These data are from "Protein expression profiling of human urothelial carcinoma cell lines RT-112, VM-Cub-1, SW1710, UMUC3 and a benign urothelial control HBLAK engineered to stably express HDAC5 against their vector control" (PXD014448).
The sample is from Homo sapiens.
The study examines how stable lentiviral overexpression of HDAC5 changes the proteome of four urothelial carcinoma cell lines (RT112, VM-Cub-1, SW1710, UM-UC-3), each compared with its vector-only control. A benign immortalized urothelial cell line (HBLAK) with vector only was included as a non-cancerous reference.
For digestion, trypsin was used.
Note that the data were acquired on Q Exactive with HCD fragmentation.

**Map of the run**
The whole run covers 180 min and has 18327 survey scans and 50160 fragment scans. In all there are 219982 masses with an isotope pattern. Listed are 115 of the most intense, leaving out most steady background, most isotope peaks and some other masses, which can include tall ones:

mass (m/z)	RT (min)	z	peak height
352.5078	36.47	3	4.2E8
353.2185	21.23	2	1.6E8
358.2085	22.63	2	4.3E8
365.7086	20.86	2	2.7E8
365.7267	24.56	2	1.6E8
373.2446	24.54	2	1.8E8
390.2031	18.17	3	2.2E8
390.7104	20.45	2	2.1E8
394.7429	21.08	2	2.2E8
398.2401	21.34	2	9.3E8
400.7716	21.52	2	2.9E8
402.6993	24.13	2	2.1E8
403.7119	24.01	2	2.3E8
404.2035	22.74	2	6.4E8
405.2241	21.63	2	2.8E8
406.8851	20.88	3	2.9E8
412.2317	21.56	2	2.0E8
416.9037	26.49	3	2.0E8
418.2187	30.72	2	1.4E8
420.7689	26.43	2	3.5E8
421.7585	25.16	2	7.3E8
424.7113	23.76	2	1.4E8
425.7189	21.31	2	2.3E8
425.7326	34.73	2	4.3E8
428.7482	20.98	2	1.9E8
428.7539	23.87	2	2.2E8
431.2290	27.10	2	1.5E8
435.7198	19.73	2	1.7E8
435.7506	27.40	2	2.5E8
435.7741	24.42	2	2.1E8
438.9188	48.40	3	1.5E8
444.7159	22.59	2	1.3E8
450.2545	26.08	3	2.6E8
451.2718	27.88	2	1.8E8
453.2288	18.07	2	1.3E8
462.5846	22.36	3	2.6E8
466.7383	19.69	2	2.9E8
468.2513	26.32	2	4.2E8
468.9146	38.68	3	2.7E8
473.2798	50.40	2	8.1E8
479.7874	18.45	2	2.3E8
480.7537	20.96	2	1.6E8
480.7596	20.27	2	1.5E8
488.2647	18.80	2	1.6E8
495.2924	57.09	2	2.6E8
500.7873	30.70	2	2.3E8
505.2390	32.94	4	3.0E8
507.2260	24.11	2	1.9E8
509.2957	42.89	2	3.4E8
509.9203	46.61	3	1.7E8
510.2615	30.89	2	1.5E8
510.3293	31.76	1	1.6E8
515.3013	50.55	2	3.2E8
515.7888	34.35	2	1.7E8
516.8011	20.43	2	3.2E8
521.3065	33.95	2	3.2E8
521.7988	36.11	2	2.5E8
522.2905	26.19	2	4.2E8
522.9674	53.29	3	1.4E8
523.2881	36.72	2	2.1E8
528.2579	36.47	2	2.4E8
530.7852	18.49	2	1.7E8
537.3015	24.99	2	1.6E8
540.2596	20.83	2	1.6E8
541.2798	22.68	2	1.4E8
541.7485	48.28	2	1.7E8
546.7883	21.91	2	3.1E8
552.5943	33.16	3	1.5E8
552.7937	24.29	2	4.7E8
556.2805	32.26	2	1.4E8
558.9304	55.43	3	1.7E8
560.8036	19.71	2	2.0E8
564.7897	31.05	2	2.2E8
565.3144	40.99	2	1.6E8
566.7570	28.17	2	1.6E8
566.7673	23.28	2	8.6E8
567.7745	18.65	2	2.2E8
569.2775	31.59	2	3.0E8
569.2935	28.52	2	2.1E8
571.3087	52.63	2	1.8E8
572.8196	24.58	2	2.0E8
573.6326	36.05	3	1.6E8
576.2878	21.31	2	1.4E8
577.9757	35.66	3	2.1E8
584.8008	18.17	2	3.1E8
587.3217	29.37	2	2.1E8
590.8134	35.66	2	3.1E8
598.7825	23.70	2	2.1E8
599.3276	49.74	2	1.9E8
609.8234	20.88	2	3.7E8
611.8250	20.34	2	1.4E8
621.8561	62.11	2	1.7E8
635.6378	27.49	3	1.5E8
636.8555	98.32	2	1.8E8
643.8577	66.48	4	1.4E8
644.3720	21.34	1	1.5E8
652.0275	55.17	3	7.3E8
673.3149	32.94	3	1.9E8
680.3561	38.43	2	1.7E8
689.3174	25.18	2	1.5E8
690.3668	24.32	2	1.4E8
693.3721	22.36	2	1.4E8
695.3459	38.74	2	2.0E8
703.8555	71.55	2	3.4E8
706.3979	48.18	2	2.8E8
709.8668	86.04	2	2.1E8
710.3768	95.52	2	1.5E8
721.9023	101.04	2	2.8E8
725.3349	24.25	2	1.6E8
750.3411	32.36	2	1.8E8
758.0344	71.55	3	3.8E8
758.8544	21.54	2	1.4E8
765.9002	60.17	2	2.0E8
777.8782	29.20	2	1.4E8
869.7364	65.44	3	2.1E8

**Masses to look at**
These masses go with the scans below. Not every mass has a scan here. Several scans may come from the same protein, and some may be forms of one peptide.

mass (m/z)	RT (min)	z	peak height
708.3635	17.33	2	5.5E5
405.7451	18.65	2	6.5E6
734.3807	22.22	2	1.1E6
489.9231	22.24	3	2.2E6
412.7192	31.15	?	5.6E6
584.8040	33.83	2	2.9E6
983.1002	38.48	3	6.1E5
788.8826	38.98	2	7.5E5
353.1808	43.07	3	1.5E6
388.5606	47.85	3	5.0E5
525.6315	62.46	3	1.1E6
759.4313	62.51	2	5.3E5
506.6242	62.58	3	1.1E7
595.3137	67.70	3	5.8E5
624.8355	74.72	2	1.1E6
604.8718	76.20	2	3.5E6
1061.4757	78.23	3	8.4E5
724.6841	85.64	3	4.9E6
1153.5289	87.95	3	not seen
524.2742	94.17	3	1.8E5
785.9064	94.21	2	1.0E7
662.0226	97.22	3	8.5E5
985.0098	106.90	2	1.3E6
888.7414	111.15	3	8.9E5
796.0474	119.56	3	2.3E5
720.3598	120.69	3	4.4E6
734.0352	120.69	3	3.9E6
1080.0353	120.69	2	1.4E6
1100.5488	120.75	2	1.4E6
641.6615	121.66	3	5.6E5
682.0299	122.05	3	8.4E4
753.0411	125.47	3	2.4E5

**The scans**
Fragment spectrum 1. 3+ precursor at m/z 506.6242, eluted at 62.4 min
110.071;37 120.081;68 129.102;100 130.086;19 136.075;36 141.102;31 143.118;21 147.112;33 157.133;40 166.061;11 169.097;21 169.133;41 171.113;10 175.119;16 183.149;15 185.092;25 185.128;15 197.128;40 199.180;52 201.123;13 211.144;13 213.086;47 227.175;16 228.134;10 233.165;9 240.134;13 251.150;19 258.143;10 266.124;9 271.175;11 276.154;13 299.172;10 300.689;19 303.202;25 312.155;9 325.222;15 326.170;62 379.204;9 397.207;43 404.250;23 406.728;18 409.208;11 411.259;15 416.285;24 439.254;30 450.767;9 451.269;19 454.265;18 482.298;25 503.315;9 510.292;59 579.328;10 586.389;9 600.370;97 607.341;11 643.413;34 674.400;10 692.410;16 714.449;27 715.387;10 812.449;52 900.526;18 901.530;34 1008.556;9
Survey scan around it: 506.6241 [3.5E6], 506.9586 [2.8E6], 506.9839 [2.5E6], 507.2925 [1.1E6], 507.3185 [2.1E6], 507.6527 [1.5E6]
Proposed peptide: APLDIPVPDPVKEK
Posterior probability: 99%
Source protein: Proteasome activator complex subunit 1 (PSME1, Q06323)
Ions assigned:
110.071;37[?] 120.081;68[?] 129.102;100[y1-H2O] 130.086;19[y1-NH3] 136.075;36[?] 141.102;31[a2] 143.118;21[?] 147.112;33[y1] 157.133;40[?] 166.061;11[?] 169.097;21[b2] 169.133;41[?] 171.113;10[?] 175.119;16[?] 183.149;15[?] 185.092;25[?] 185.128;15[?] 197.128;40[?] 199.180;52[?] 201.123;13[?] 211.144;13[?] 213.086;47[?] 227.175;16[?] 228.134;10[?] 233.165;9[?] 240.134;13[?] 251.150;19[?] 258.143;10[y2-H2O] 266.124;9[?] 271.175;11[?] 276.154;13[y2] 299.172;10[?] 300.689;19[y5++] 303.202;25[?] 312.155;9[internal-VPD] 325.222;15[internal-PVK] 326.170;62[internal-PLD] 379.204;9[?] 397.207;43[b4] 404.250;23[y3] 406.728;18[y7++] 409.208;11[internal-PVPD] 411.259;15[?] 416.285;24[?] 439.254;30[internal-PLDI] 450.767;9[?] 451.269;19[?] 454.265;18[internal-PVKE] 482.298;25[a5] 503.315;9[y4] 510.292;59[b5] 579.328;10[?] 586.389;9[?] 600.370;97[y5] 607.341;11[b6] 643.413;34[?] 674.400;10[?] 692.410;16[?] 714.449;27[?] 715.387;10[?] 812.449;52[y7] 900.526;18[?] 901.530;34[?] 1008.556;9[?]

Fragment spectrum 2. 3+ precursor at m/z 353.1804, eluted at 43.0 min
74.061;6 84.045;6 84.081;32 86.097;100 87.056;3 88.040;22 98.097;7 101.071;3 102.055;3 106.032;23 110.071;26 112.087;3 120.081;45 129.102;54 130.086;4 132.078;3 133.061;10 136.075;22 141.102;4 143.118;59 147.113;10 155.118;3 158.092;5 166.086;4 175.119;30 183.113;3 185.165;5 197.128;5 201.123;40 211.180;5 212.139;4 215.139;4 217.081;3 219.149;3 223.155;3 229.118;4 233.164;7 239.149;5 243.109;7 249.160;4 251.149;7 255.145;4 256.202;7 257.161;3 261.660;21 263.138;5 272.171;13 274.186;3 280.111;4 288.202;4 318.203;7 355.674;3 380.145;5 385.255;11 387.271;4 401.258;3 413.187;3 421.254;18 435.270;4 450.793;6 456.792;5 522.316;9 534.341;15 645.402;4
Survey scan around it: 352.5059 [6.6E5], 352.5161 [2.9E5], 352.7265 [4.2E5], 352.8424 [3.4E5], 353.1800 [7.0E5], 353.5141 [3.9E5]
Proposed peptide: DC[+57.0215]FLHLPR
Posterior probability: 99%
Source protein: Peroxisomal ATPase PEX1 (PEX1, O43933)
Ions assigned:
74.061;6[?] 84.045;6[?] 84.081;32[?] 86.097;100[imm. L/I] 87.056;3[?] 88.040;22[a1] 98.097;7[?] 101.071;3[?] 102.055;3[?] 106.032;23[?] 110.071;26[imm. H] 112.087;3[imm. R-NH3] 120.081;45[imm. F] 129.102;54[?] 130.086;4[?] 132.078;3[?] 133.061;10[?] 136.075;22[?] 141.102;4[?] 143.118;59[?] 147.113;10[?] 155.118;3[?] 158.092;5[y1-NH3] 166.086;4[?] 175.119;30[y1] 183.113;3[?] 185.165;5[?] 197.128;5[?] 201.123;40[?] 211.180;5[?] 212.139;4[?] 215.139;4[?] 217.081;3[?] 219.149;3[?] 223.155;3[?] 229.118;4[?] 233.164;7[?] 239.149;5[?] 243.109;7[?] 249.160;4[?] 251.149;7[?] 255.145;4[y2-NH3] 256.202;7[?] 257.161;3[?] 261.660;21[y4++] 263.138;5[?] 272.171;13[y2] 274.186;3[?] 280.111;4[?] 288.202;4[?] 318.203;7[y5++] 355.674;3[?] 380.145;5[?] 385.255;11[y3] 387.271;4[?] 401.258;3[?] 413.187;3[?] 421.254;18[?] 435.270;4[?] 450.793;6[?] 456.792;5[?] 522.316;9[y4] 534.341;15[?] 645.402;4[?]

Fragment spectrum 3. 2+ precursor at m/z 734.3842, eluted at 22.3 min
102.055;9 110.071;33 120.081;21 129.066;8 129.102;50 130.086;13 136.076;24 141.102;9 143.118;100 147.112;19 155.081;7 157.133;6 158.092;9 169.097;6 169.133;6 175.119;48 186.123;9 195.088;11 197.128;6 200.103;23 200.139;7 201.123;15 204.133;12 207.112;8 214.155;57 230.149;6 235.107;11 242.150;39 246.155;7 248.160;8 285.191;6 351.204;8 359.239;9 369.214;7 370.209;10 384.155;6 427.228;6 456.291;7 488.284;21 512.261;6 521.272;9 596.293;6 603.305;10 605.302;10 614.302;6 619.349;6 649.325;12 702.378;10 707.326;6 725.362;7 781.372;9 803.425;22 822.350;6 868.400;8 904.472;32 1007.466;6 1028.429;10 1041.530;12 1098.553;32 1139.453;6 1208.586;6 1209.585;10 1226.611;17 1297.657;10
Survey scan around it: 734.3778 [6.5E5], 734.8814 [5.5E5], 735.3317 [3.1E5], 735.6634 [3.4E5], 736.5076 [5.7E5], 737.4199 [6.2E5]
Proposed peptide: [+57.0215]-LAQGHTTVDELAR
Posterior probability: 85%
Source protein: Plectin (PLEC, Q15149)
Ions assigned:
102.055;9[imm. E] 110.071;33[imm. H] 120.081;21[?] 129.066;8[?] 129.102;50[?] 130.086;13[?] 136.076;24[?] 141.102;9[?] 143.118;100[a1] 147.112;19[?] 155.081;7[?] 157.133;6[?] 158.092;9[y1-NH3] 169.097;6[?] 169.133;6[?] 175.119;48[y1] 186.123;9[?] 195.088;11[internal-GH] 197.128;6[?] 200.103;23[internal-AQ] 200.139;7[?] 201.123;15[internal-TV] 204.133;12[?] 207.112;8[?] 214.155;57[a2] 230.149;6[?] 235.107;11[?] 242.150;39[b2] 246.155;7[y2] 248.160;8[?] 285.191;6[?] 351.204;8[?] 359.239;9[y3] 369.214;7[?] 370.209;10[b3] 384.155;6[?] 427.228;6[b4] 456.291;7[?] 488.284;21[y4] 512.261;6[y9-H2O++] 521.272;9[y9++] 596.293;6[?] 603.305;10[y5] 605.302;10[y11-NH3++] 614.302;6[?] 619.349;6[?] 649.325;12[y12++] 702.378;10[y6] 707.326;6[?] 725.362;7[?] 781.372;9[?] 803.425;22[y7] 822.350;6[?] 868.400;8[?] 904.472;32[y8] 1007.466;6[?] 1028.429;10[?] 1041.530;12[y9] 1098.553;32[y10] 1139.453;6[?] 1208.586;6[?] 1209.585;10[y11-NH3] 1226.611;17[y11] 1297.657;10[y12]

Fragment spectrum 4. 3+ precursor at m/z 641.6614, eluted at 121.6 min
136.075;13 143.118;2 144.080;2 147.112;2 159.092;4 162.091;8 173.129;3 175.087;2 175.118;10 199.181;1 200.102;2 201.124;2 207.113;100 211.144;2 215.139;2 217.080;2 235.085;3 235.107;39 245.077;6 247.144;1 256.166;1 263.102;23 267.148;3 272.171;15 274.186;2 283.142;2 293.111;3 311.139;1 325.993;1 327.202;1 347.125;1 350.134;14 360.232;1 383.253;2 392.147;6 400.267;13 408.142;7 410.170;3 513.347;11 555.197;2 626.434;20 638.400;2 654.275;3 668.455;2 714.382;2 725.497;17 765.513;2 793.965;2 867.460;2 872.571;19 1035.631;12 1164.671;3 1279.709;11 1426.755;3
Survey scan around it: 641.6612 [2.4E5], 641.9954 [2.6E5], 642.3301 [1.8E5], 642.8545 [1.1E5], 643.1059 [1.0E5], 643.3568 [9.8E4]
Proposed peptide: SFDFFDEYFVLLKPR
Posterior probability: 99%
Source protein: Sterile alpha motif domain-containing protein 9 (SAMD9, Q5K651)
Ions assigned:
136.075;13[imm. Y] 143.118;2[?] 144.080;2[?] 147.112;2[?] 159.092;4[?] 162.091;8[?] 173.129;3[?] 175.087;2[?] 175.118;10[y1] 199.181;1[?] 200.102;2[?] 201.124;2[?] 207.113;100[a2] 211.144;2[?] 215.139;2[?] 217.080;2[internal-DE-CO] 235.085;3[?] 235.107;39[b2] 245.077;6[internal-DE] 247.144;1[internal-FV] 256.166;1[?] 263.102;23[internal-FD] 267.148;3[?] 272.171;15[y2] 274.186;2[?] 283.142;2[internal-YF-CO] 293.111;3[internal-EY] 311.139;1[internal-YF] 325.993;1[?] 327.202;1[?] 347.125;1[?] 350.134;14[b3] 360.232;1[?] 383.253;2[?] 392.147;6[internal-FDE] 400.267;13[y3] 408.142;7[internal-DEY] 410.170;3[internal-FDF] 513.347;11[y4] 555.197;2[?] 626.434;20[y5] 638.400;2[?] 654.275;3[?] 668.455;2[?] 714.382;2[?] 725.497;17[y6] 765.513;2[?] 793.965;2[?] 867.460;2[?] 872.571;19[y7] 1035.631;12[y8] 1164.671;3[y9] 1279.709;11[y10] 1426.755;3[y11]

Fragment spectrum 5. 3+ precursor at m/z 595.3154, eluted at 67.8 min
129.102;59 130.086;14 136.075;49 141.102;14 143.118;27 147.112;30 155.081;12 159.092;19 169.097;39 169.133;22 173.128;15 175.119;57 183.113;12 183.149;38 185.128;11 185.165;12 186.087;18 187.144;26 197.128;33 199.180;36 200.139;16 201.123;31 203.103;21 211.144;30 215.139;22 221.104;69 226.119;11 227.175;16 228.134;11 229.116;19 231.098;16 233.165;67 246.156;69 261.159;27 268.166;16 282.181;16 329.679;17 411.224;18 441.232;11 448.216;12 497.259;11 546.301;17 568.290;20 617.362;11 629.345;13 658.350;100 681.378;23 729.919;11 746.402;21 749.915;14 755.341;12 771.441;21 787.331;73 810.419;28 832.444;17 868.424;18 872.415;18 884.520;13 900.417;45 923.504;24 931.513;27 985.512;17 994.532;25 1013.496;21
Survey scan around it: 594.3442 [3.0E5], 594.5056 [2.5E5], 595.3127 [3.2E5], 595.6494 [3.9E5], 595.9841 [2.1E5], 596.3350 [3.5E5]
Proposed peptide: no confident match

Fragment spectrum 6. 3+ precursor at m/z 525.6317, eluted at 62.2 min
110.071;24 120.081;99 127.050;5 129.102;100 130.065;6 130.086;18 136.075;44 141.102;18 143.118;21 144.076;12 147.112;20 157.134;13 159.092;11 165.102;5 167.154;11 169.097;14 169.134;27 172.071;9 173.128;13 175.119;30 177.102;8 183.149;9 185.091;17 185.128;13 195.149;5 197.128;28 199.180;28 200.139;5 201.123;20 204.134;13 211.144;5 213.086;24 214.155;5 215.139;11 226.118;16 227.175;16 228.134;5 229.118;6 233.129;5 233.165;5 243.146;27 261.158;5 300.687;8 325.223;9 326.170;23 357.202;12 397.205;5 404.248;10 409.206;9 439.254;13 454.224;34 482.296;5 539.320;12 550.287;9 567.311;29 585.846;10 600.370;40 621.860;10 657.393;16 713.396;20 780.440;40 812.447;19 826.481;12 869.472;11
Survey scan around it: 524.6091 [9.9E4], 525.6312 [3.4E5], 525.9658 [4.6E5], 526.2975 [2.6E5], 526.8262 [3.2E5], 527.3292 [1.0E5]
Compared with scan 1, the neutral mass is about 57.02 Da heavier. The peaks in common include scan 1's y1, y3, y5, y5++ and y7. Moved by the same mass: scan 1's b2 to 226.118, b4 to 454.224, b5 to 567.311.
Proposed peptide: [+57.0215]-APLDIPVPDPVKEK
Posterior probability: 60%
Source protein: Proteasome activator complex subunit 1 (PSME1, Q06323), if the peptide is right
Ions assigned:
110.071;24[?] 120.081;99[?] 127.050;5[?] 129.102;100[y1-H2O] 130.065;6[y2-NH3++] 130.086;18[y1-NH3] 136.075;44[?] 141.102;18[?] 143.118;21[?] 144.076;12[?] 147.112;20[y1] 157.134;13[?] 159.092;11[?] 165.102;5[?] 167.154;11[?] 169.097;14[?] 169.134;27[?] 172.071;9[?] 173.128;13[?] 175.119;30[?] 177.102;8[?] 183.149;9[?] 185.091;17[?] 185.128;13[?] 195.149;5[?] 197.128;28[?] 199.180;28[?] 200.139;5[?] 201.123;20[?] 204.134;13[?] 211.144;5[?] 213.086;24[?] 214.155;5[?] 215.139;11[?] 226.118;16[b2] 227.175;16[?] 228.134;5[?] 229.118;6[?] 233.129;5[?] 233.165;5[?] 243.146;27[?] 261.158;5[?] 300.687;8[y5++] 325.223;9[?] 326.170;23[?] 357.202;12[?] 397.205;5[?] 404.248;10[y3] 409.206;9[?] 439.254;13[?] 454.224;34[b4] 482.296;5[?] 539.320;12[a5] 550.287;9[?] 567.311;29[b5] 585.846;10[?] 600.370;40[y5] 621.860;10[?] 657.393;16[?] 713.396;20[?] 780.440;40[?] 812.447;19[y7] 826.481;12[?] 869.472;11[?]

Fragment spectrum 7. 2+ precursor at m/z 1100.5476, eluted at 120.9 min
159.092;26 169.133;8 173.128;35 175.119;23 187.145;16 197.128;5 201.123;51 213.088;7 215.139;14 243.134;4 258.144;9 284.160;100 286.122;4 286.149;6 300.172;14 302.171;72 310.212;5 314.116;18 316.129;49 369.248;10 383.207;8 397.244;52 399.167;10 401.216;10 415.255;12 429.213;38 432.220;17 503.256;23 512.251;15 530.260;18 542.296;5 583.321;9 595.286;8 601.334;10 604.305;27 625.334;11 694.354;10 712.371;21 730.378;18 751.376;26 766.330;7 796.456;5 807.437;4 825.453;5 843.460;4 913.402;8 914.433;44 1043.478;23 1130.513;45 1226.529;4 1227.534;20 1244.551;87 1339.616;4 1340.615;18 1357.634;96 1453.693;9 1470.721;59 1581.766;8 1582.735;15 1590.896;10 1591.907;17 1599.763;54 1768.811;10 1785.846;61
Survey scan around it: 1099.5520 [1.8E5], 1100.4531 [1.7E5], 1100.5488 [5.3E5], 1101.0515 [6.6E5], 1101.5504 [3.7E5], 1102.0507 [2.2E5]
Proposed peptide: TVTIWEIINSEYFTAEQR
Posterior probability: 99%
Source protein: Plectin (PLEC, Q15149)
Ions assigned:
159.092;26[imm. W] 169.133;8[?] 173.128;35[a2] 175.119;23[y1] 187.145;16[internal-TI-CO] 197.128;5[internal-TI-H2O] 201.123;51[b2] 213.088;7[?] 215.139;14[internal-TI] 243.134;4[internal-EI] 258.144;9[?] 284.160;100[b3-H2O] 286.122;4[?] 286.149;6[y2-NH3] 300.172;14[internal-IW] 302.171;72[b3] 310.212;5[?] 314.116;18[?] 316.129;49[internal-WE] 369.248;10[?] 383.207;8[internal-TIW-H2O] 397.244;52[b4-H2O] 399.167;10[?] 401.216;10[internal-TIW] 415.255;12[b4] 429.213;38[internal-IWE] 432.220;17[y3] 503.256;23[y4] 512.251;15[?] 530.260;18[internal-TIWE] 542.296;5[internal-IWEI] 583.321;9[b5-H2O] 595.286;8[?] 601.334;10[b5] 604.305;27[y5] 625.334;11[?] 694.354;10[?] 712.371;21[b6-H2O] 730.378;18[b6] 751.376;26[y6] 766.330;7[?] 796.456;5[?] 807.437;4[?] 825.453;5[b7-H2O] 843.460;4[b7] 913.402;8[?] 914.433;44[y7] 1043.478;23[y8] 1130.513;45[y9] 1226.529;4[?] 1227.534;20[y10-NH3] 1244.551;87[y10] 1339.616;4[y11-H2O] 1340.615;18[y11-NH3] 1357.634;96[y11] 1453.693;9[y12-NH3] 1470.721;59[y12] 1581.766;8[y13-H2O] 1582.735;15[y13-NH3] 1590.896;10[?] 1591.907;17[?] 1599.763;54[y13] 1768.811;10[y14-NH3] 1785.846;61[y14]

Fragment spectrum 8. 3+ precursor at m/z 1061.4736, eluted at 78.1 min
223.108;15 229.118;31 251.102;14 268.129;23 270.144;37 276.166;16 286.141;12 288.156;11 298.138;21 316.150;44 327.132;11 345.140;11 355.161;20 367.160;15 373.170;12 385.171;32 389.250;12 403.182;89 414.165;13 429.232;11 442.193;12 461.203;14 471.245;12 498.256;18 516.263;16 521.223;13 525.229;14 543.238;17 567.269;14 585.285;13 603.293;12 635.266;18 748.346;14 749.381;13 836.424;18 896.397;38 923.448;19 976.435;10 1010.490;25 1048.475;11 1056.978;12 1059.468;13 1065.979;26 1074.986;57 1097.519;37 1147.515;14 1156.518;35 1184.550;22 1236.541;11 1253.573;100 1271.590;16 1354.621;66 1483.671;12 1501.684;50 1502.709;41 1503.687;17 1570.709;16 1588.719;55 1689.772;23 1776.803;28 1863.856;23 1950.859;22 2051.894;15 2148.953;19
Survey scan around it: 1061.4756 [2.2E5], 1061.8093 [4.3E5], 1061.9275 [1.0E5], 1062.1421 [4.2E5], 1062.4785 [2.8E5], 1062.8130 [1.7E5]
Proposed peptide: not identified

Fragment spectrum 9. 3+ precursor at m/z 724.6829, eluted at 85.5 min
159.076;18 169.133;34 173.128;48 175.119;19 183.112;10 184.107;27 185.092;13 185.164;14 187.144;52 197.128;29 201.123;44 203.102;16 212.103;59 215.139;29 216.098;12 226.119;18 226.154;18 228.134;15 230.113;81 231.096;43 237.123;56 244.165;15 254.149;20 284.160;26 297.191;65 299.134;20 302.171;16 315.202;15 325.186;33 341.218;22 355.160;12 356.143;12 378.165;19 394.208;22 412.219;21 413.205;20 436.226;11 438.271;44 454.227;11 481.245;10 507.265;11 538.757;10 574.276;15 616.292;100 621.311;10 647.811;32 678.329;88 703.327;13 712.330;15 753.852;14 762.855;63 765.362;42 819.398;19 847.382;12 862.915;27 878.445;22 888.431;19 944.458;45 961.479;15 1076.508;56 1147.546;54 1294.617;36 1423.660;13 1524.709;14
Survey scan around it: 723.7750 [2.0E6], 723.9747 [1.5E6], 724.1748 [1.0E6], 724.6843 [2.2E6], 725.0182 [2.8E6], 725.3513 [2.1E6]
Proposed peptide: no reliable match

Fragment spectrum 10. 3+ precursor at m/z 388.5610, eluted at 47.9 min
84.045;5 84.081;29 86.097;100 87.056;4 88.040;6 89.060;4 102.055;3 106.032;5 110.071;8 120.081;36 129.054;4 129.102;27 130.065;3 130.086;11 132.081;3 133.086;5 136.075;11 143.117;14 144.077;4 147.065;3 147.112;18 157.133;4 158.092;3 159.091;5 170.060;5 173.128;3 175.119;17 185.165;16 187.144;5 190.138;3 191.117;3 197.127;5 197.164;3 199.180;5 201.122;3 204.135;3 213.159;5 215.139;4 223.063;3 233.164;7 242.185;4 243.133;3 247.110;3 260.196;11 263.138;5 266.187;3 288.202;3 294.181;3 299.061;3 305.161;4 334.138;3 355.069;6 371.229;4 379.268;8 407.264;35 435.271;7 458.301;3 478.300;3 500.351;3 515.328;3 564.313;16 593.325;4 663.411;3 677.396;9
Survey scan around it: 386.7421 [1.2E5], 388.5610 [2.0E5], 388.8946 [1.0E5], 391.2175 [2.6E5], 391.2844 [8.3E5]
Proposed peptide: KISELDAFLK
Posterior probability: 99%
Source protein: Proteasome activator complex subunit 1 (PSME1, Q06323)
Ions assigned:
84.045;5[imm. E-H2O] 84.081;29[imm. K-NH3] 86.097;100[imm. L/I] 87.056;4[?] 88.040;6[imm. D] 89.060;4[?] 102.055;3[imm. E] 106.032;5[?] 110.071;8[?] 120.081;36[imm. F] 129.054;4[?] 129.102;27[y1-H2O] 130.065;3[?] 130.086;11[y1-NH3] 132.081;3[?] 133.086;5[?] 136.075;11[?] 143.117;14[?] 144.077;4[?] 147.065;3[?] 147.112;18[y1] 157.133;4[?] 158.092;3[?] 159.091;5[?] 170.060;5[?] 173.128;3[internal-IS-CO] 175.119;17[?] 185.165;16[?] 187.144;5[?] 190.138;3[?] 191.117;3[?] 197.127;5[?] 197.164;3[?] 199.180;5[?] 201.122;3[internal-IS] 204.135;3[y3++] 213.159;5[?] 215.139;4[internal-EL-CO] 223.063;3[?] 233.164;7[?] 242.185;4[b2] 243.133;3[internal-EL] 247.110;3[?] 260.196;11[y2] 263.138;5[?] 266.187;3[?] 288.202;3[?] 294.181;3[?] 299.061;3[?] 305.161;4[?] 334.138;3[internal-DAF] 355.069;6[?] 371.229;4[?] 379.268;8[?] 407.264;35[y3] 435.271;7[?] 458.301;3[?] 478.300;3[y4] 500.351;3[?] 515.328;3[?] 564.313;16[?] 593.325;4[y5] 663.411;3[?] 677.396;9[?]

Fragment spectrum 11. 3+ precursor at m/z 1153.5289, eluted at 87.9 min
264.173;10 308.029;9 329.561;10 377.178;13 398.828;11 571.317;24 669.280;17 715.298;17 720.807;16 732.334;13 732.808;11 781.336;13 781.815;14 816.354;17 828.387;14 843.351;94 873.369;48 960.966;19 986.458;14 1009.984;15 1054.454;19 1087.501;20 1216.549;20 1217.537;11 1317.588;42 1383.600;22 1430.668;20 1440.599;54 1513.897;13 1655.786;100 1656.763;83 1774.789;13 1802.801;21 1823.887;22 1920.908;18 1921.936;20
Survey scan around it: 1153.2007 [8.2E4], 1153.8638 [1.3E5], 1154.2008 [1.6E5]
Proposed peptide: DGRGEAEQPGGSGGQGPPPAPQLTETLGFYESDR via the M+1 peak
Posterior probability: 85%
Source protein: Transmembrane anterior posterior transformation protein 1 homolog (TAPT1, Q6NXT6)
Ions assigned:
264.173;10[?] 308.029;9[?] 329.561;10[?] 377.178;13[y3] 398.828;11[?] 571.317;24[?] 669.280;17[y5] 715.298;17[b7] 720.807;16[b16++] 732.334;13[?] 732.808;11[?] 781.336;13[?] 781.815;14[?] 816.354;17[y6] 828.387;14[y14++] 843.351;94[b8] 873.369;48[y7] 960.966;19[y17++] 986.458;14[y8] 1009.984;15[?] 1054.454;19[b11] 1087.501;20[y9] 1216.549;20[y10] 1217.537;11[?] 1317.588;42[y11] 1383.600;22[b15] 1430.668;20[y12] 1440.599;54[b16] 1513.897;13[?] 1655.786;100[y14] 1656.763;83[?] 1774.789;13[?] 1802.801;21[b20] 1823.887;22[y16] 1920.908;18[y17] 1921.936;20[?]

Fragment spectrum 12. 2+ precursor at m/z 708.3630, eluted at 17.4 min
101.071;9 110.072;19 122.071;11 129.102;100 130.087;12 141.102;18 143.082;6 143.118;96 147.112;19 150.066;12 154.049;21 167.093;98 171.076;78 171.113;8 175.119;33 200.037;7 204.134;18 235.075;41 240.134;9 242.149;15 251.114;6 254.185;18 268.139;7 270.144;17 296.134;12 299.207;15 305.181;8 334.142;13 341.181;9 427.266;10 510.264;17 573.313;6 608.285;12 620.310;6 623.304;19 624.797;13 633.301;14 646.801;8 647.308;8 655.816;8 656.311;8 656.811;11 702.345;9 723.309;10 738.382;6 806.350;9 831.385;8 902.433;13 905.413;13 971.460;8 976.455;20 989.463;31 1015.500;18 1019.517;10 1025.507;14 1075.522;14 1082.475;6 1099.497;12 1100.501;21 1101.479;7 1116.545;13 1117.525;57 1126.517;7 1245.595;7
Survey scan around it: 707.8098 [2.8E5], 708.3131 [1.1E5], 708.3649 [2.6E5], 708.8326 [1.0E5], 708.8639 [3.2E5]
Proposed peptide: [+57.0215]-LKQSAEEQAQAR
Posterior probability: 80%
Source protein: Plectin (PLEC, Q15149), if the peptide is right
Ions assigned:
101.071;9[imm. Q] 110.072;19[?] 122.071;11[?] 129.102;100[?] 130.087;12[?] 141.102;18[?] 143.082;6[?] 143.118;96[a1] 147.112;19[?] 150.066;12[?] 154.049;21[?] 167.093;98[?] 171.076;78[?] 171.113;8[b1] 175.119;33[y1] 200.037;7[?] 204.134;18[?] 235.075;41[?] 240.134;9[?] 242.149;15[?] 251.114;6[?] 254.185;18[?] 268.139;7[?] 270.144;17[?] 296.134;12[?] 299.207;15[b2] 305.181;8[?] 334.142;13[?] 341.181;9[?] 427.266;10[b3] 510.264;17[?] 573.313;6[y5] 608.285;12[?] 620.310;6[?] 623.304;19[y11++] 624.797;13[?] 633.301;14[?] 646.801;8[?] 647.308;8[?] 655.816;8[?] 656.311;8[?] 656.811;11[?] 702.345;9[y6] 723.309;10[?] 738.382;6[?] 806.350;9[?] 831.385;8[y7] 902.433;13[y8] 905.413;13[?] 971.460;8[?] 976.455;20[?] 989.463;31[y9] 1015.500;18[?] 1019.517;10[?] 1025.507;14[?] 1075.522;14[?] 1082.475;6[?] 1099.497;12[y10-H2O] 1100.501;21[y10-NH3] 1101.479;7[?] 1116.545;13[?] 1117.525;57[y10] 1126.517;7[?] 1245.595;7[y11]

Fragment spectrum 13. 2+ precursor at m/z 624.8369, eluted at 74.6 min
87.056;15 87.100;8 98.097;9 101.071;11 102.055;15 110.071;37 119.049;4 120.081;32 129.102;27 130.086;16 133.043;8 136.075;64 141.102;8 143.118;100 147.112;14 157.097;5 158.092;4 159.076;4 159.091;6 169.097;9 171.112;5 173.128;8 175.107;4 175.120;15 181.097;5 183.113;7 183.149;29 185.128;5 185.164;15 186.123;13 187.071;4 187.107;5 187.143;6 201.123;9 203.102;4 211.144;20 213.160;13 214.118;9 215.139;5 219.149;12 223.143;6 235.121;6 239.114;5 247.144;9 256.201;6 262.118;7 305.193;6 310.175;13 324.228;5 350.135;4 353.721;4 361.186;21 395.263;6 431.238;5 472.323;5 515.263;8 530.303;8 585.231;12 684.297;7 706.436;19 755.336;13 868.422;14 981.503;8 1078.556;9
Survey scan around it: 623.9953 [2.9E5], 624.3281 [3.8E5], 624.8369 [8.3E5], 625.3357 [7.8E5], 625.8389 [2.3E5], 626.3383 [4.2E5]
Proposed peptide: [+57.0215]-LPLLAVC[+57.0215]DYK
Posterior probability: 90%
Source protein: Plectin (PLEC, Q15149)
Ions assigned:
87.056;15[?] 87.100;8[?] 98.097;9[?] 101.071;11[?] 102.055;15[?] 110.071;37[?] 119.049;4[?] 120.081;32[?] 129.102;27[y1-H2O] 130.086;16[y1-NH3] 133.043;8[imm. C(cam)] 136.075;64[imm. Y] 141.102;8[?] 143.118;100[a1] 147.112;14[y1] 157.097;5[?] 158.092;4[?] 159.076;4[?] 159.091;6[?] 169.097;9[?] 171.112;5[b1] 173.128;8[?] 175.107;4[?] 175.120;15[?] 181.097;5[?] 183.113;7[?] 183.149;29[?] 185.128;5[?] 185.164;15[?] 186.123;13[?] 187.071;4[?] 187.107;5[?] 187.143;6[?] 201.123;9[?] 203.102;4[?] 211.144;20[?] 213.160;13[?] 214.118;9[?] 215.139;5[?] 219.149;12[?] 223.143;6[?] 235.121;6[?] 239.114;5[?] 247.144;9[?] 256.201;6[?] 262.118;7[?] 305.193;6[?] 310.175;13[y2] 324.228;5[internal-PLL] 350.135;4[?] 353.721;4[?] 361.186;21[?] 395.263;6[internal-PLLA] 431.238;5[?] 472.323;5[?] 515.263;8[?] 530.303;8[?] 585.231;12[y4] 684.297;7[y5] 706.436;19[?] 755.336;13[y6] 868.422;14[y7] 981.503;8[y8] 1078.556;9[y9]

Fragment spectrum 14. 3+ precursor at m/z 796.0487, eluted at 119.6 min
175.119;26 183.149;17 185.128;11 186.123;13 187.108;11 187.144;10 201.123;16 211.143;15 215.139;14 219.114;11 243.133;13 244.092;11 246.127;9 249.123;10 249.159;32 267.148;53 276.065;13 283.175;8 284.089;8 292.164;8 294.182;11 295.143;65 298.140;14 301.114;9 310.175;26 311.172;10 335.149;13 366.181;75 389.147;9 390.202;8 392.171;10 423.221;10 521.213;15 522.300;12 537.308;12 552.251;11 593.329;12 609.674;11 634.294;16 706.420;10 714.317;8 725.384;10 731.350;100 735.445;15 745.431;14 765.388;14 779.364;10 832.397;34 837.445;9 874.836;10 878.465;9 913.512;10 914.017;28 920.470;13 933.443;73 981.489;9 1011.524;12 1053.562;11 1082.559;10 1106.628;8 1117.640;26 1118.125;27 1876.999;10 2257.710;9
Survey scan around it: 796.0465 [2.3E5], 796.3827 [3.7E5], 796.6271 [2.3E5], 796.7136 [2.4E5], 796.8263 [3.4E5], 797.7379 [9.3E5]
Proposed peptide: FFAFWGQDINNLTTPLEC[+57.0215]GR
Posterior probability: 90%
Source protein: Pyruvate dehydrogenase phosphatase regulatory subunit, mitochondrial (PDPR, Q8NCN5)
Ions assigned:
175.119;26[y1] 183.149;17[internal-PL-CO] 185.128;11[?] 186.123;13[?] 187.108;11[?] 187.144;10[internal-LT-CO] 201.123;16[?] 211.143;15[internal-PL] 215.139;14[internal-LT] 219.114;11[internal-FA] 243.133;13[internal-LE] 244.092;11[internal-QD] 246.127;9[?] 249.123;10[?] 249.159;32[?] 267.148;53[a2] 276.065;13[?] 283.175;8[?] 284.089;8[?] 292.164;8[?] 294.182;11[?] 295.143;65[b2] 298.140;14[?] 301.114;9[internal-GQD] 310.175;26[?] 311.172;10[?] 335.149;13[?] 366.181;75[b3] 389.147;9[?] 390.202;8[?] 392.171;10[y3] 423.221;10[?] 521.213;15[y4] 522.300;12[?] 537.308;12[?] 552.251;11[?] 593.329;12[?] 609.674;11[?] 634.294;16[y5] 706.420;10[?] 714.317;8[y6-NH3] 725.384;10[?] 731.350;100[y6] 735.445;15[?] 745.431;14[?] 765.388;14[?] 779.364;10[?] 832.397;34[y7] 837.445;9[?] 874.836;10[?] 878.465;9[?] 913.512;10[?] 914.017;28[?] 920.470;13[?] 933.443;73[y8] 981.489;9[?] 1011.524;12[?] 1053.562;11[?] 1082.559;10[?] 1106.628;8[?] 1117.640;26[?] 1118.125;27[?] 1876.999;10[?] 2257.710;9[?]

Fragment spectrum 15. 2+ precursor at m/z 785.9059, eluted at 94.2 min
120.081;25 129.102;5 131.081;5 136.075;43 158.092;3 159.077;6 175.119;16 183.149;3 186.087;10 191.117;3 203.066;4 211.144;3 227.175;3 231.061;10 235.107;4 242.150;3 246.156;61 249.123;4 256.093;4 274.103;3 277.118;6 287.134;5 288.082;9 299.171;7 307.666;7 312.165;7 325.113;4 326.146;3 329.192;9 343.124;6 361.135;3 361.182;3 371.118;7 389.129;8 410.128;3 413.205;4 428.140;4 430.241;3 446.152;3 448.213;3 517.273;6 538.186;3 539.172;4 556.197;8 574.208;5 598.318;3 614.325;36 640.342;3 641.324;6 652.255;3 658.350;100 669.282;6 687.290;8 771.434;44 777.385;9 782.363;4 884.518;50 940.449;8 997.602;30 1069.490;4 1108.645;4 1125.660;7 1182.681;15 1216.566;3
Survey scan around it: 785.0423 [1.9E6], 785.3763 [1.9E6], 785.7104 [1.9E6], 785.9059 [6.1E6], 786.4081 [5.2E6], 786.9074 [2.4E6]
Proposed peptide: DDGTGQLLLPLSDAR
Posterior probability: 99%
Source protein: Plectin (PLEC, Q15149)
Ions assigned:
120.081;25[?] 129.102;5[?] 131.081;5[internal-GT-CO] 136.075;43[?] 158.092;3[y1-NH3] 159.077;6[internal-GT] 175.119;16[y1] 183.149;3[internal-LP-CO] 186.087;10[internal-GQ] 191.117;3[?] 203.066;4[a2] 211.144;3[internal-LP] 227.175;3[internal-LL] 231.061;10[b2] 235.107;4[?] 242.150;3[internal-QL] 246.156;61[y2] 249.123;4[?] 256.093;4[internal-DGT-H2O] 274.103;3[internal-DGT] 277.118;6[?] 287.134;5[internal-TGQ] 288.082;9[b3] 299.171;7[internal-GQL] 307.666;7[?] 312.165;7[?] 325.113;4[?] 326.146;3[?] 329.192;9[?] 343.124;6[?] 361.135;3[a4] 361.182;3[y3] 371.118;7[b4-H2O] 389.129;8[b4] 410.128;3[?] 413.205;4[internal-PLSD] 428.140;4[b5-H2O] 430.241;3[?] 446.152;3[b5] 448.213;3[y4] 517.273;6[?] 538.186;3[?] 539.172;4[?] 556.197;8[b6-H2O] 574.208;5[b6] 598.318;3[?] 614.325;36[?] 640.342;3[y6-H2O] 641.324;6[y6-NH3] 652.255;3[?] 658.350;100[y6] 669.282;6[b7-H2O] 687.290;8[b7] 771.434;44[y7] 777.385;9[precursor-NH3++] 782.363;4[b8-H2O] 884.518;50[y8] 940.449;8[?] 997.602;30[y9] 1069.490;4[?] 1108.645;4[?] 1125.660;7[y10] 1182.681;15[y11] 1216.566;3[?]

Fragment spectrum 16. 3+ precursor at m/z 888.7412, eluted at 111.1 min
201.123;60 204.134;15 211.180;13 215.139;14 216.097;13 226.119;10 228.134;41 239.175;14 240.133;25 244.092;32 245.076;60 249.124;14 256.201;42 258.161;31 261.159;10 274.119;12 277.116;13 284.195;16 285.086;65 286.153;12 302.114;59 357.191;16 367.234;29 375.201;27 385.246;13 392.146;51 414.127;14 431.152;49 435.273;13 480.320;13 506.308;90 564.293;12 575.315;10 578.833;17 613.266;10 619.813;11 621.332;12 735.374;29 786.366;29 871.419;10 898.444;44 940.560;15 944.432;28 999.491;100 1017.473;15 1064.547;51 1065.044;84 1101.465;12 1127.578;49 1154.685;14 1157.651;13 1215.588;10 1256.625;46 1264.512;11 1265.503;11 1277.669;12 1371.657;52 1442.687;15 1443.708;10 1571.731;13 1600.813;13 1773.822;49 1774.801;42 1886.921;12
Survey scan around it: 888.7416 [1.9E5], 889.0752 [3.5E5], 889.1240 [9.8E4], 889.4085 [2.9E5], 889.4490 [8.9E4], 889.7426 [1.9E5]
Proposed peptide: SIWDEFISDEADEKTYNDALFR
Posterior probability: 99%
Source protein: Claudin domain-containing protein 1 (CLDND1, Q9NY35)
Ions assigned:
201.123;60[b2] 204.134;15[?] 211.180;13[?] 215.139;14[?] 216.097;13[?] 226.119;10[?] 228.134;41[?] 239.175;14[?] 240.133;25[?] 244.092;32[?] 245.076;60[?] 249.124;14[?] 256.201;42[?] 258.161;31[?] 261.159;10[?] 274.119;12[?] 277.116;13[?] 284.195;16[?] 285.086;65[?] 286.153;12[?] 302.114;59[?] 357.191;16[?] 367.234;29[?] 375.201;27[?] 385.246;13[?] 392.146;51[internal-DEF] 414.127;14[?] 431.152;49[internal-WDE] 435.273;13[y3] 480.320;13[?] 506.308;90[y4] 564.293;12[y9++] 575.315;10[?] 578.833;17[?] 613.266;10[b5-H2O] 619.813;11[y10-H2O++] 621.332;12[y5] 735.374;29[y6] 786.366;29[y13++] 871.419;10[?] 898.444;44[y7] 940.560;15[?] 944.432;28[?] 999.491;100[y8] 1017.473;15[y17++] 1064.547;51[?] 1065.044;84[?] 1101.465;12[?] 1127.578;49[y9] 1154.685;14[?] 1157.651;13[?] 1215.588;10[?] 1256.625;46[y10] 1264.512;11[?] 1265.503;11[?] 1277.669;12[?] 1371.657;52[y11] 1442.687;15[y12] 1443.708;10[?] 1571.731;13[y13] 1600.813;13[?] 1773.822;49[y15] 1774.801;42[?] 1886.921;12[?]

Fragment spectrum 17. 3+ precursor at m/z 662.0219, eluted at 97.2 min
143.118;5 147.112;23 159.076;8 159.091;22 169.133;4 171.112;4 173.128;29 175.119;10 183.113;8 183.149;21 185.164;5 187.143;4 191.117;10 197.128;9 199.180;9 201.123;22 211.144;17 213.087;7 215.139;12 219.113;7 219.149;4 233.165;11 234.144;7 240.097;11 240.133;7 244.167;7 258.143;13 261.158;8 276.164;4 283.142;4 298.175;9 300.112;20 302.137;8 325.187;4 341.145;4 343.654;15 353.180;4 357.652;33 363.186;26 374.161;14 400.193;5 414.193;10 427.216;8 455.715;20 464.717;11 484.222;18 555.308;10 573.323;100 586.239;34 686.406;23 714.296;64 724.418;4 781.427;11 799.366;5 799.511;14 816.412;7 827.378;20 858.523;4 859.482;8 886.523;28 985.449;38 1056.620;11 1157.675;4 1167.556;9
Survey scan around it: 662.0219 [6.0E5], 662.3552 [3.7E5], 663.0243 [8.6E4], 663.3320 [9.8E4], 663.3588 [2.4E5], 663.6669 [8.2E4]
Proposed peptide: [+57.0215]-C[+57.0215]RPDQLTGLSLLPLSEK
Posterior probability: 75%
Source protein: Plectin (PLEC, Q15149), if the peptide is right
Ions assigned:
143.118;5[internal-GL-CO] 147.112;23[y1] 159.076;8[internal-TG] 159.091;22[?] 169.133;4[?] 171.112;4[internal-GL] 173.128;29[internal-LS-CO] 175.119;10[?] 183.113;8[internal-LS-H2O] 183.149;21[internal-LP-CO] 185.164;5[?] 187.143;4[internal-LT-CO] 191.117;10[?] 197.128;9[internal-LT-H2O] 199.180;9[?] 201.123;22[internal-LS] 211.144;17[internal-LP] 213.087;7[internal-PD] 215.139;12[internal-LT] 219.113;7[?] 219.149;4[?] 233.165;11[?] 234.144;7[?] 240.097;11[?] 240.133;7[?] 244.167;7[?] 258.143;13[y2-H2O] 261.158;8[?] 276.164;4[?] 283.142;4[?] 298.175;9[internal-PLS] 300.112;20[?] 302.137;8[?] 325.187;4[?] 341.145;4[internal-PDQ] 343.654;15[?] 353.180;4[?] 357.652;33[b5++] 363.186;26[y3] 374.161;14[b2] 400.193;5[?] 414.193;10[b6++] 427.216;8[internal-PLSE] 455.715;20[b7-H2O++] 464.717;11[b7++] 484.222;18[b8-H2O++] 555.308;10[y5-H2O] 573.323;100[y5] 586.239;34[b4] 686.406;23[y6] 714.296;64[b5] 724.418;4[?] 781.427;11[?] 799.366;5[?] 799.511;14[?] 816.412;7[?] 827.378;20[b6] 858.523;4[?] 859.482;8[?] 886.523;28[y8] 985.449;38[b8] 1056.620;11[y10] 1157.675;4[y11] 1167.556;9[b10-H2O]

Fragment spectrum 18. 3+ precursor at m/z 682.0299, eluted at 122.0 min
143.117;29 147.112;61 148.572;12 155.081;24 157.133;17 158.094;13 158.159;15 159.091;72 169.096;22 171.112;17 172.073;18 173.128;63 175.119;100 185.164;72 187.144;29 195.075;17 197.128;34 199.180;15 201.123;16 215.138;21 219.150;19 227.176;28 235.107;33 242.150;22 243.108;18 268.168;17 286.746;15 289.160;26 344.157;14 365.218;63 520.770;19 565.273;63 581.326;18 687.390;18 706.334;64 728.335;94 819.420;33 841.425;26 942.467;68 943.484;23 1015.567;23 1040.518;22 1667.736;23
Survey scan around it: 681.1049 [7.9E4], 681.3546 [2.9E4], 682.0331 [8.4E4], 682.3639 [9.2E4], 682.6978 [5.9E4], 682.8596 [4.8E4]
Proposed peptide: GLPPAVPDELLTLYFENR
Posterior probability: 99%
Source protein: Protein mono-ADP-ribosyltransferase PARP10 (PARP10, Q53GL7)
Ions assigned:
143.117;29[a2] 147.112;61[?] 148.572;12[?] 155.081;24[?] 157.133;17[?] 158.094;13[y1-NH3] 158.159;15[?] 159.091;72[?] 169.096;22[?] 171.112;17[b2] 172.073;18[?] 173.128;63[?] 175.119;100[y1] 185.164;72[?] 187.144;29[?] 195.075;17[?] 197.128;34[?] 199.180;15[?] 201.123;16[?] 215.138;21[?] 219.150;19[?] 227.176;28[?] 235.107;33[?] 242.150;22[?] 243.108;18[?] 268.168;17[b3] 286.746;15[?] 289.160;26[y2] 344.157;14[?] 365.218;63[b4] 520.770;19[?] 565.273;63[y4] 581.326;18[?] 687.390;18[?] 706.334;64[?] 728.335;94[y5] 819.420;33[?] 841.425;26[y6] 942.467;68[y7] 943.484;23[?] 1015.567;23[?] 1040.518;22[?] 1667.736;23[?]

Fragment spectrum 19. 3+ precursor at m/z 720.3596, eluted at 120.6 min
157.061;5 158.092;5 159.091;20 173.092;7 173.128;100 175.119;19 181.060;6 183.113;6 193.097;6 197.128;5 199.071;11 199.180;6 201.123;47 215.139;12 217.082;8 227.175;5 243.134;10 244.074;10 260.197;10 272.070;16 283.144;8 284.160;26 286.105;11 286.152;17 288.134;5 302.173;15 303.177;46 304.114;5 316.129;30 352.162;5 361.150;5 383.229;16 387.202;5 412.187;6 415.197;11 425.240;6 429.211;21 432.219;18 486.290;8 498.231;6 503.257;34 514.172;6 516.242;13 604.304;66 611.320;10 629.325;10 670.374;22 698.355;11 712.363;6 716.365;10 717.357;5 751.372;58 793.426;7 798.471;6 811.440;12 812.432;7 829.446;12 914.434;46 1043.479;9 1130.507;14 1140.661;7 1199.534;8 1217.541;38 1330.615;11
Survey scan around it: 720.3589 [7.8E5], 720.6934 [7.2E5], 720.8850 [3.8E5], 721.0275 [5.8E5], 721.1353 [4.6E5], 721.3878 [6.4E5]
Proposed peptide: TVTVWELISSEYFTAEQR
Posterior probability: 99%
Source protein: Plectin (PLEC, Q15149)
Ions assigned:
157.061;5[?] 158.092;5[y1-NH3] 159.091;20[imm. W] 173.092;7[internal-TA] 173.128;100[a2] 175.119;19[y1] 181.060;6[?] 183.113;6[b2-H2O] 193.097;6[?] 197.128;5[?] 199.071;11[internal-SE-H2O] 199.180;6[internal-LI-CO] 201.123;47[b2] 215.139;12[internal-EL-CO] 217.082;8[internal-SE] 227.175;5[internal-LI] 243.134;10[internal-EL] 244.074;10[?] 260.197;10[?] 272.070;16[?] 283.144;8[?] 284.160;26[b3-H2O] 286.105;11[internal-SSE-H2O] 286.152;17[y2-NH3] 288.134;5[internal-WE-CO] 302.173;15[b3] 303.177;46[y2] 304.114;5[internal-SSE] 316.129;30[internal-WE] 352.162;5[?] 361.150;5[?] 383.229;16[b4-H2O] 387.202;5[internal-TVW] 412.187;6[internal-YFT] 415.197;11[y3-NH3] 425.240;6[?] 429.211;21[internal-WEL] 432.219;18[y3] 486.290;8[?] 498.231;6[?] 503.257;34[y4] 514.172;6[?] 516.242;13[internal-TVWE] 604.304;66[y5] 611.320;10[?] 629.325;10[?] 670.374;22[?] 698.355;11[b6-H2O] 712.363;6[?] 716.365;10[b6] 717.357;5[?] 751.372;58[y6] 793.426;7[?] 798.471;6[?] 811.440;12[b7-H2O] 812.432;7[?] 829.446;12[b7] 914.434;46[y7] 1043.479;9[y8] 1130.507;14[y9] 1140.661;7[?] 1199.534;8[y10-H2O] 1217.541;38[y10] 1330.615;11[y11]

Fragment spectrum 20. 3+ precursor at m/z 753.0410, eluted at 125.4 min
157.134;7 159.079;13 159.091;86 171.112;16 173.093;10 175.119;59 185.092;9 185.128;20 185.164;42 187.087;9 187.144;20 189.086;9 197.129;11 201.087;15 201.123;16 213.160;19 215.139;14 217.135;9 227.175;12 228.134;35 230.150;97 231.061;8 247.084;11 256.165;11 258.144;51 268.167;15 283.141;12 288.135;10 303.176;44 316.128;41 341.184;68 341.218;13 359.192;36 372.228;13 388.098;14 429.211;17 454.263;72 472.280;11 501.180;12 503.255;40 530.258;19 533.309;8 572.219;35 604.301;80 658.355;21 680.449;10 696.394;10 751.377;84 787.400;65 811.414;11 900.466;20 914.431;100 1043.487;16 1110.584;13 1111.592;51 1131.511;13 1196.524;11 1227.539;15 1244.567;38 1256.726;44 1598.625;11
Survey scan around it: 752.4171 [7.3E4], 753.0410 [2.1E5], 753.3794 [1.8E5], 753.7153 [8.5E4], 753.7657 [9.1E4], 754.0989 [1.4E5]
Relative to scan 7, the neutral mass is about 57.02 Da heavier. The peaks in common include scan 7's y1, y4, y5, y6, y7, y8 and y10. Shifted by that mass: scan 7's b2 to 258.144, b3 to 359.192, b4 to 472.280, b5 to 658.355, b6 to 787.400.
Proposed peptide: [+57.0215]-TVTIWEIINSEYFTAEQR
Posterior probability: 85%
Source protein: Plectin (PLEC, Q15149)
Ions assigned:
157.134;7[?] 159.079;13[b1] 159.091;86[imm. W] 171.112;16[?] 173.093;10[internal-TA] 175.119;59[y1] 185.092;9[?] 185.128;20[?] 185.164;42[?] 187.087;9[?] 187.144;20[internal-TI-CO] 189.086;9[?] 197.129;11[internal-TI-H2O] 201.087;15[internal-AE] 201.123;16[internal-VT] 213.160;19[?] 215.139;14[internal-TI] 217.135;9[?] 227.175;12[internal-II] 228.134;35[internal-IN] 230.150;97[a2] 231.061;8[?] 247.084;11[?] 256.165;11[?] 258.144;51[b2] 268.167;15[?] 283.141;12[?] 288.135;10[internal-WE-CO] 303.176;44[y2] 316.128;41[internal-WE] 341.184;68[b3-H2O] 341.218;13[internal-IIN] 359.192;36[b3] 372.228;13[?] 388.098;14[?] 429.211;17[internal-IWE] 454.263;72[b4-H2O] 472.280;11[b4] 501.180;12[?] 503.255;40[y4] 530.258;19[internal-TIWE] 533.309;8[?] 572.219;35[?] 604.301;80[y5] 658.355;21[b5] 680.449;10[?] 696.394;10[?] 751.377;84[y6] 787.400;65[b6] 811.414;11[?] 900.466;20[b7] 914.431;100[y7] 1043.487;16[y8] 1110.584;13[b9-NH3] 1111.592;51[?] 1131.511;13[?] 1196.524;11[?] 1227.539;15[y10-NH3] 1244.567;38[y10] 1256.726;44[?] 1598.625;11[?]

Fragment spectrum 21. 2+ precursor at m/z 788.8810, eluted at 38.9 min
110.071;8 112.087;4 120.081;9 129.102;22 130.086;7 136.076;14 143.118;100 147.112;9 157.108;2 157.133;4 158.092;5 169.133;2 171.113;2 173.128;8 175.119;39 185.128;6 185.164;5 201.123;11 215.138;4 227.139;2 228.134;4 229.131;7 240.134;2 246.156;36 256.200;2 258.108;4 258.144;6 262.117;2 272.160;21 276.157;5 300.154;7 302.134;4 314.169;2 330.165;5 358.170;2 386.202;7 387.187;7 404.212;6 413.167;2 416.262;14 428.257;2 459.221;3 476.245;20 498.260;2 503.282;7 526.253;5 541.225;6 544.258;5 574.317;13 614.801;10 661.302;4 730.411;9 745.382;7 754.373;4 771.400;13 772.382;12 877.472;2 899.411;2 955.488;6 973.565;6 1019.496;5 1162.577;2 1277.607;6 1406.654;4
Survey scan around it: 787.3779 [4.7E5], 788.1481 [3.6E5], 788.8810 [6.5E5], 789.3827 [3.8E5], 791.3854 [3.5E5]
Proposed peptide: [+57.0215]-IEDGNNFGVAVQEK
Posterior probability: 90%
Source protein: Proteasome activator complex subunit 1 (PSME1, Q06323)
Ions assigned:
110.071;8[?] 112.087;4[?] 120.081;9[imm. F] 129.102;22[y1-H2O] 130.086;7[y1-NH3] 136.076;14[?] 143.118;100[a1] 147.112;9[y1] 157.108;2[?] 157.133;4[?] 158.092;5[?] 169.133;2[?] 171.113;2[b1] 173.128;8[?] 175.119;39[?] 185.128;6[?] 185.164;5[?] 201.123;11[?] 215.138;4[?] 227.139;2[?] 228.134;4[internal-VQ] 229.131;7[?] 240.134;2[?] 246.156;36[?] 256.200;2[?] 258.108;4[internal-QE] 258.144;6[y2-H2O] 262.117;2[internal-NF] 272.160;21[a2] 276.157;5[y2] 300.154;7[b2] 302.134;4[?] 314.169;2[?] 330.165;5[?] 358.170;2[?] 386.202;7[y3-H2O] 387.187;7[a3] 404.212;6[y3] 413.167;2[?] 416.262;14[?] 428.257;2[?] 459.221;3[?] 476.245;20[?] 498.260;2[?] 503.282;7[y4] 526.253;5[?] 541.225;6[?] 544.258;5[?] 574.317;13[y5] 614.801;10[?] 661.302;4[?] 730.411;9[y7] 745.382;7[?] 754.373;4[?] 771.400;13[?] 772.382;12[?] 877.472;2[y8] 899.411;2[?] 955.488;6[?] 973.565;6[?] 1019.496;5[?] 1162.577;2[y11] 1277.607;6[y12] 1406.654;4[y13]

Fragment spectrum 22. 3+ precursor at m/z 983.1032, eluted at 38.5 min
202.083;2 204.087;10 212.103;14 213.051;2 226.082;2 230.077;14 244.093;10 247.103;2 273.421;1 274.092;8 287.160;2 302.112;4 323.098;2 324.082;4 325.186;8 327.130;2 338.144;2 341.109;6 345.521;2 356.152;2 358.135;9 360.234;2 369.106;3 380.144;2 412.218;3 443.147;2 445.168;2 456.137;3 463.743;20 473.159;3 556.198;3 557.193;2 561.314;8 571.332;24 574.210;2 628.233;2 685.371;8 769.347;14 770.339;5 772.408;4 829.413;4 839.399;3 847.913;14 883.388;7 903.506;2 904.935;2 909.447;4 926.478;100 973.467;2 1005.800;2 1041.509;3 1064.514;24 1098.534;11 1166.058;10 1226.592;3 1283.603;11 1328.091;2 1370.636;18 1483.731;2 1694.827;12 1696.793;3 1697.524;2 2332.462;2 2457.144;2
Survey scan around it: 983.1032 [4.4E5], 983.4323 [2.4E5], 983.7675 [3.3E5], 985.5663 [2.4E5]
Proposed peptide: NDQDTWDYTNPNLSGQGDPGSNPNK[+57.0215]R
Posterior probability: 75%
Source protein: Heterogeneous nuclear ribonucleoprotein L (HNRNPL, P14866), if the peptide is right
Ions assigned:
202.083;2[a2] 204.087;10[?] 212.103;14[internal-NP] 213.051;2[b2-NH3] 226.082;2[?] 230.077;14[b2] 244.093;10[internal-DQ] 247.103;2[?] 273.421;1[?] 274.092;8[?] 287.160;2[?] 302.112;4[internal-WD] 323.098;2[?] 324.082;4[?] 325.186;8[internal-PNL] 327.130;2[internal-GDPG] 338.144;2[?] 341.109;6[b3-NH3] 345.521;2[?] 356.152;2[?] 358.135;9[b3] 360.234;2[y2] 369.106;3[?] 380.144;2[internal-DYT] 412.218;3[internal-PNLS] 443.147;2[?] 445.168;2[a4] 456.137;3[b4-NH3] 463.743;20[y8++] 473.159;3[b4] 556.198;3[b5-H2O] 557.193;2[b5-NH3] 561.314;8[?] 571.332;24[y4] 574.210;2[b5] 628.233;2[?] 685.371;8[y5] 769.347;14[?] 770.339;5[?] 772.408;4[y6] 829.413;4[y7] 839.399;3[y16-NH3++] 847.913;14[y16++] 883.388;7[?] 903.506;2[?] 904.935;2[y17++] 909.447;4[y8-NH3] 926.478;100[y8] 973.467;2[?] 1005.800;2[?] 1041.509;3[y9] 1064.514;24[?] 1098.534;11[y10] 1166.058;10[?] 1226.592;3[y11] 1283.603;11[y12] 1328.091;2[?] 1370.636;18[y13] 1483.731;2[y14] 1694.827;12[y16] 1696.793;3[?] 1697.524;2[?] 2332.462;2[?] 2457.144;2[y22-H2O]

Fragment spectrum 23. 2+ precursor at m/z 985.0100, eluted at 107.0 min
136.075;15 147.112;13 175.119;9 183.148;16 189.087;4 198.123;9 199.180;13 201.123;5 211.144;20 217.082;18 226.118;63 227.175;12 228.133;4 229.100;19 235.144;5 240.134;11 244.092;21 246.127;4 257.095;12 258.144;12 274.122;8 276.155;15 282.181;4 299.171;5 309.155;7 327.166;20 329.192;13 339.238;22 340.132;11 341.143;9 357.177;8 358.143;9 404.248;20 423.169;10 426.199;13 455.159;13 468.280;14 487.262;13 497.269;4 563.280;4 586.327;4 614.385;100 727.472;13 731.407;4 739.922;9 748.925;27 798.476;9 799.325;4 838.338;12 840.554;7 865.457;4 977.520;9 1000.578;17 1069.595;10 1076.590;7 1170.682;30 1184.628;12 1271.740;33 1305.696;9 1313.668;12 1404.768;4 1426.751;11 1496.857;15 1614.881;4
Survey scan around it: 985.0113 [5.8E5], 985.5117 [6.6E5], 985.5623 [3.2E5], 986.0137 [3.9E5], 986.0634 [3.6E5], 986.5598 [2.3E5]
Proposed peptide: not identified

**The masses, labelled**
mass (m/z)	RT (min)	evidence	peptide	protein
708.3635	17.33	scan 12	[+57.0215]-LKQSAEEQAQAR (uncertain)	PLEC, if the peptide is right
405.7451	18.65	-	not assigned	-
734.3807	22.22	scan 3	[+57.0215]-LAQGHTTVDELAR	PLEC
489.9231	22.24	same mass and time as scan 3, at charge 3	[+57.0215]-LAQGHTTVDELAR	PLEC
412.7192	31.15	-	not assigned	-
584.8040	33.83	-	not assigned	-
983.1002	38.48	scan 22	NDQDTWDYTNPNLSGQGDPGSNPNK[+57.0215]R (uncertain)	HNRNPL, if the peptide is right
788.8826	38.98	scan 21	[+57.0215]-IEDGNNFGVAVQEK	PSME1
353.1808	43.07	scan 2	DC[+57.0215]FLHLPR	PEX1
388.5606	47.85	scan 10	KISELDAFLK	PSME1
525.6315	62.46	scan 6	[+57.0215]-APLDIPVPDPVKEK (uncertain)	PSME1, if the peptide is right
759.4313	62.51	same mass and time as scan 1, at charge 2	APLDIPVPDPVKEK	PSME1
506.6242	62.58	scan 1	APLDIPVPDPVKEK	PSME1
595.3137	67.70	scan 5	not assigned	-
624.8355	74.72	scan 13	[+57.0215]-LPLLAVC[+57.0215]DYK	PLEC
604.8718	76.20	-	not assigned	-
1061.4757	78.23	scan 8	not assigned	-
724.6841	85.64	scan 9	not assigned	-
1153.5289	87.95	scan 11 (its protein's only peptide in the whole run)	DGRGEAEQPGGSGGQGPPPAPQLTETLGFYESDR via the M+1 peak	TAPT1 (rests on one peptide)
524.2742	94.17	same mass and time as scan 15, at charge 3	DDGTGQLLLPLSDAR	PLEC
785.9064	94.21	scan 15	DDGTGQLLLPLSDAR	PLEC
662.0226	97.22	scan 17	[+57.0215]-C[+57.0215]RPDQLTGLSLLPLSEK (uncertain)	PLEC, if the peptide is right
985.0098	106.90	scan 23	not assigned	-
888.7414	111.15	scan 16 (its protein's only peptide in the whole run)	SIWDEFISDEADEKTYNDALFR	CLDND1 (rests on one peptide)
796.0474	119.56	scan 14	FFAFWGQDINNLTTPLEC[+57.0215]GR	PDPR
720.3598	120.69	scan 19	TVTVWELISSEYFTAEQR	PLEC
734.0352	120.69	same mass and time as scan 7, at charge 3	TVTIWEIINSEYFTAEQR	PLEC
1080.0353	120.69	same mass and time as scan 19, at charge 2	TVTVWELISSEYFTAEQR	PLEC
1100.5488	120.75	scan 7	TVTIWEIINSEYFTAEQR	PLEC
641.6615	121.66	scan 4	SFDFFDEYFVLLKPR	SAMD9
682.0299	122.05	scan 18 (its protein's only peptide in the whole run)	GLPPAVPDELLTLYFENR	PARP10 (rests on one peptide)
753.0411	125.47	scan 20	[+57.0215]-TVTIWEIINSEYFTAEQR	PLEC

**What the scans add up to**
- Scans 1, 10 and 21: 3 peptides of Proteasome activator complex subunit 1 (PSME1, Q06323). These scans cover residues 36-45, 59-72 and 142-155 of its 249 residues. Scan 6 may belong here too.
- Scans 3, 7, 13, 15, 19 and 20: 5 peptides of Plectin (PLEC, Q15149). These scans cover residues 944-953, 2809-2821, 3058-3075, 3387-3404 and 4004-4018 of its 4684 residues. Scans 12 and 17 may belong here too.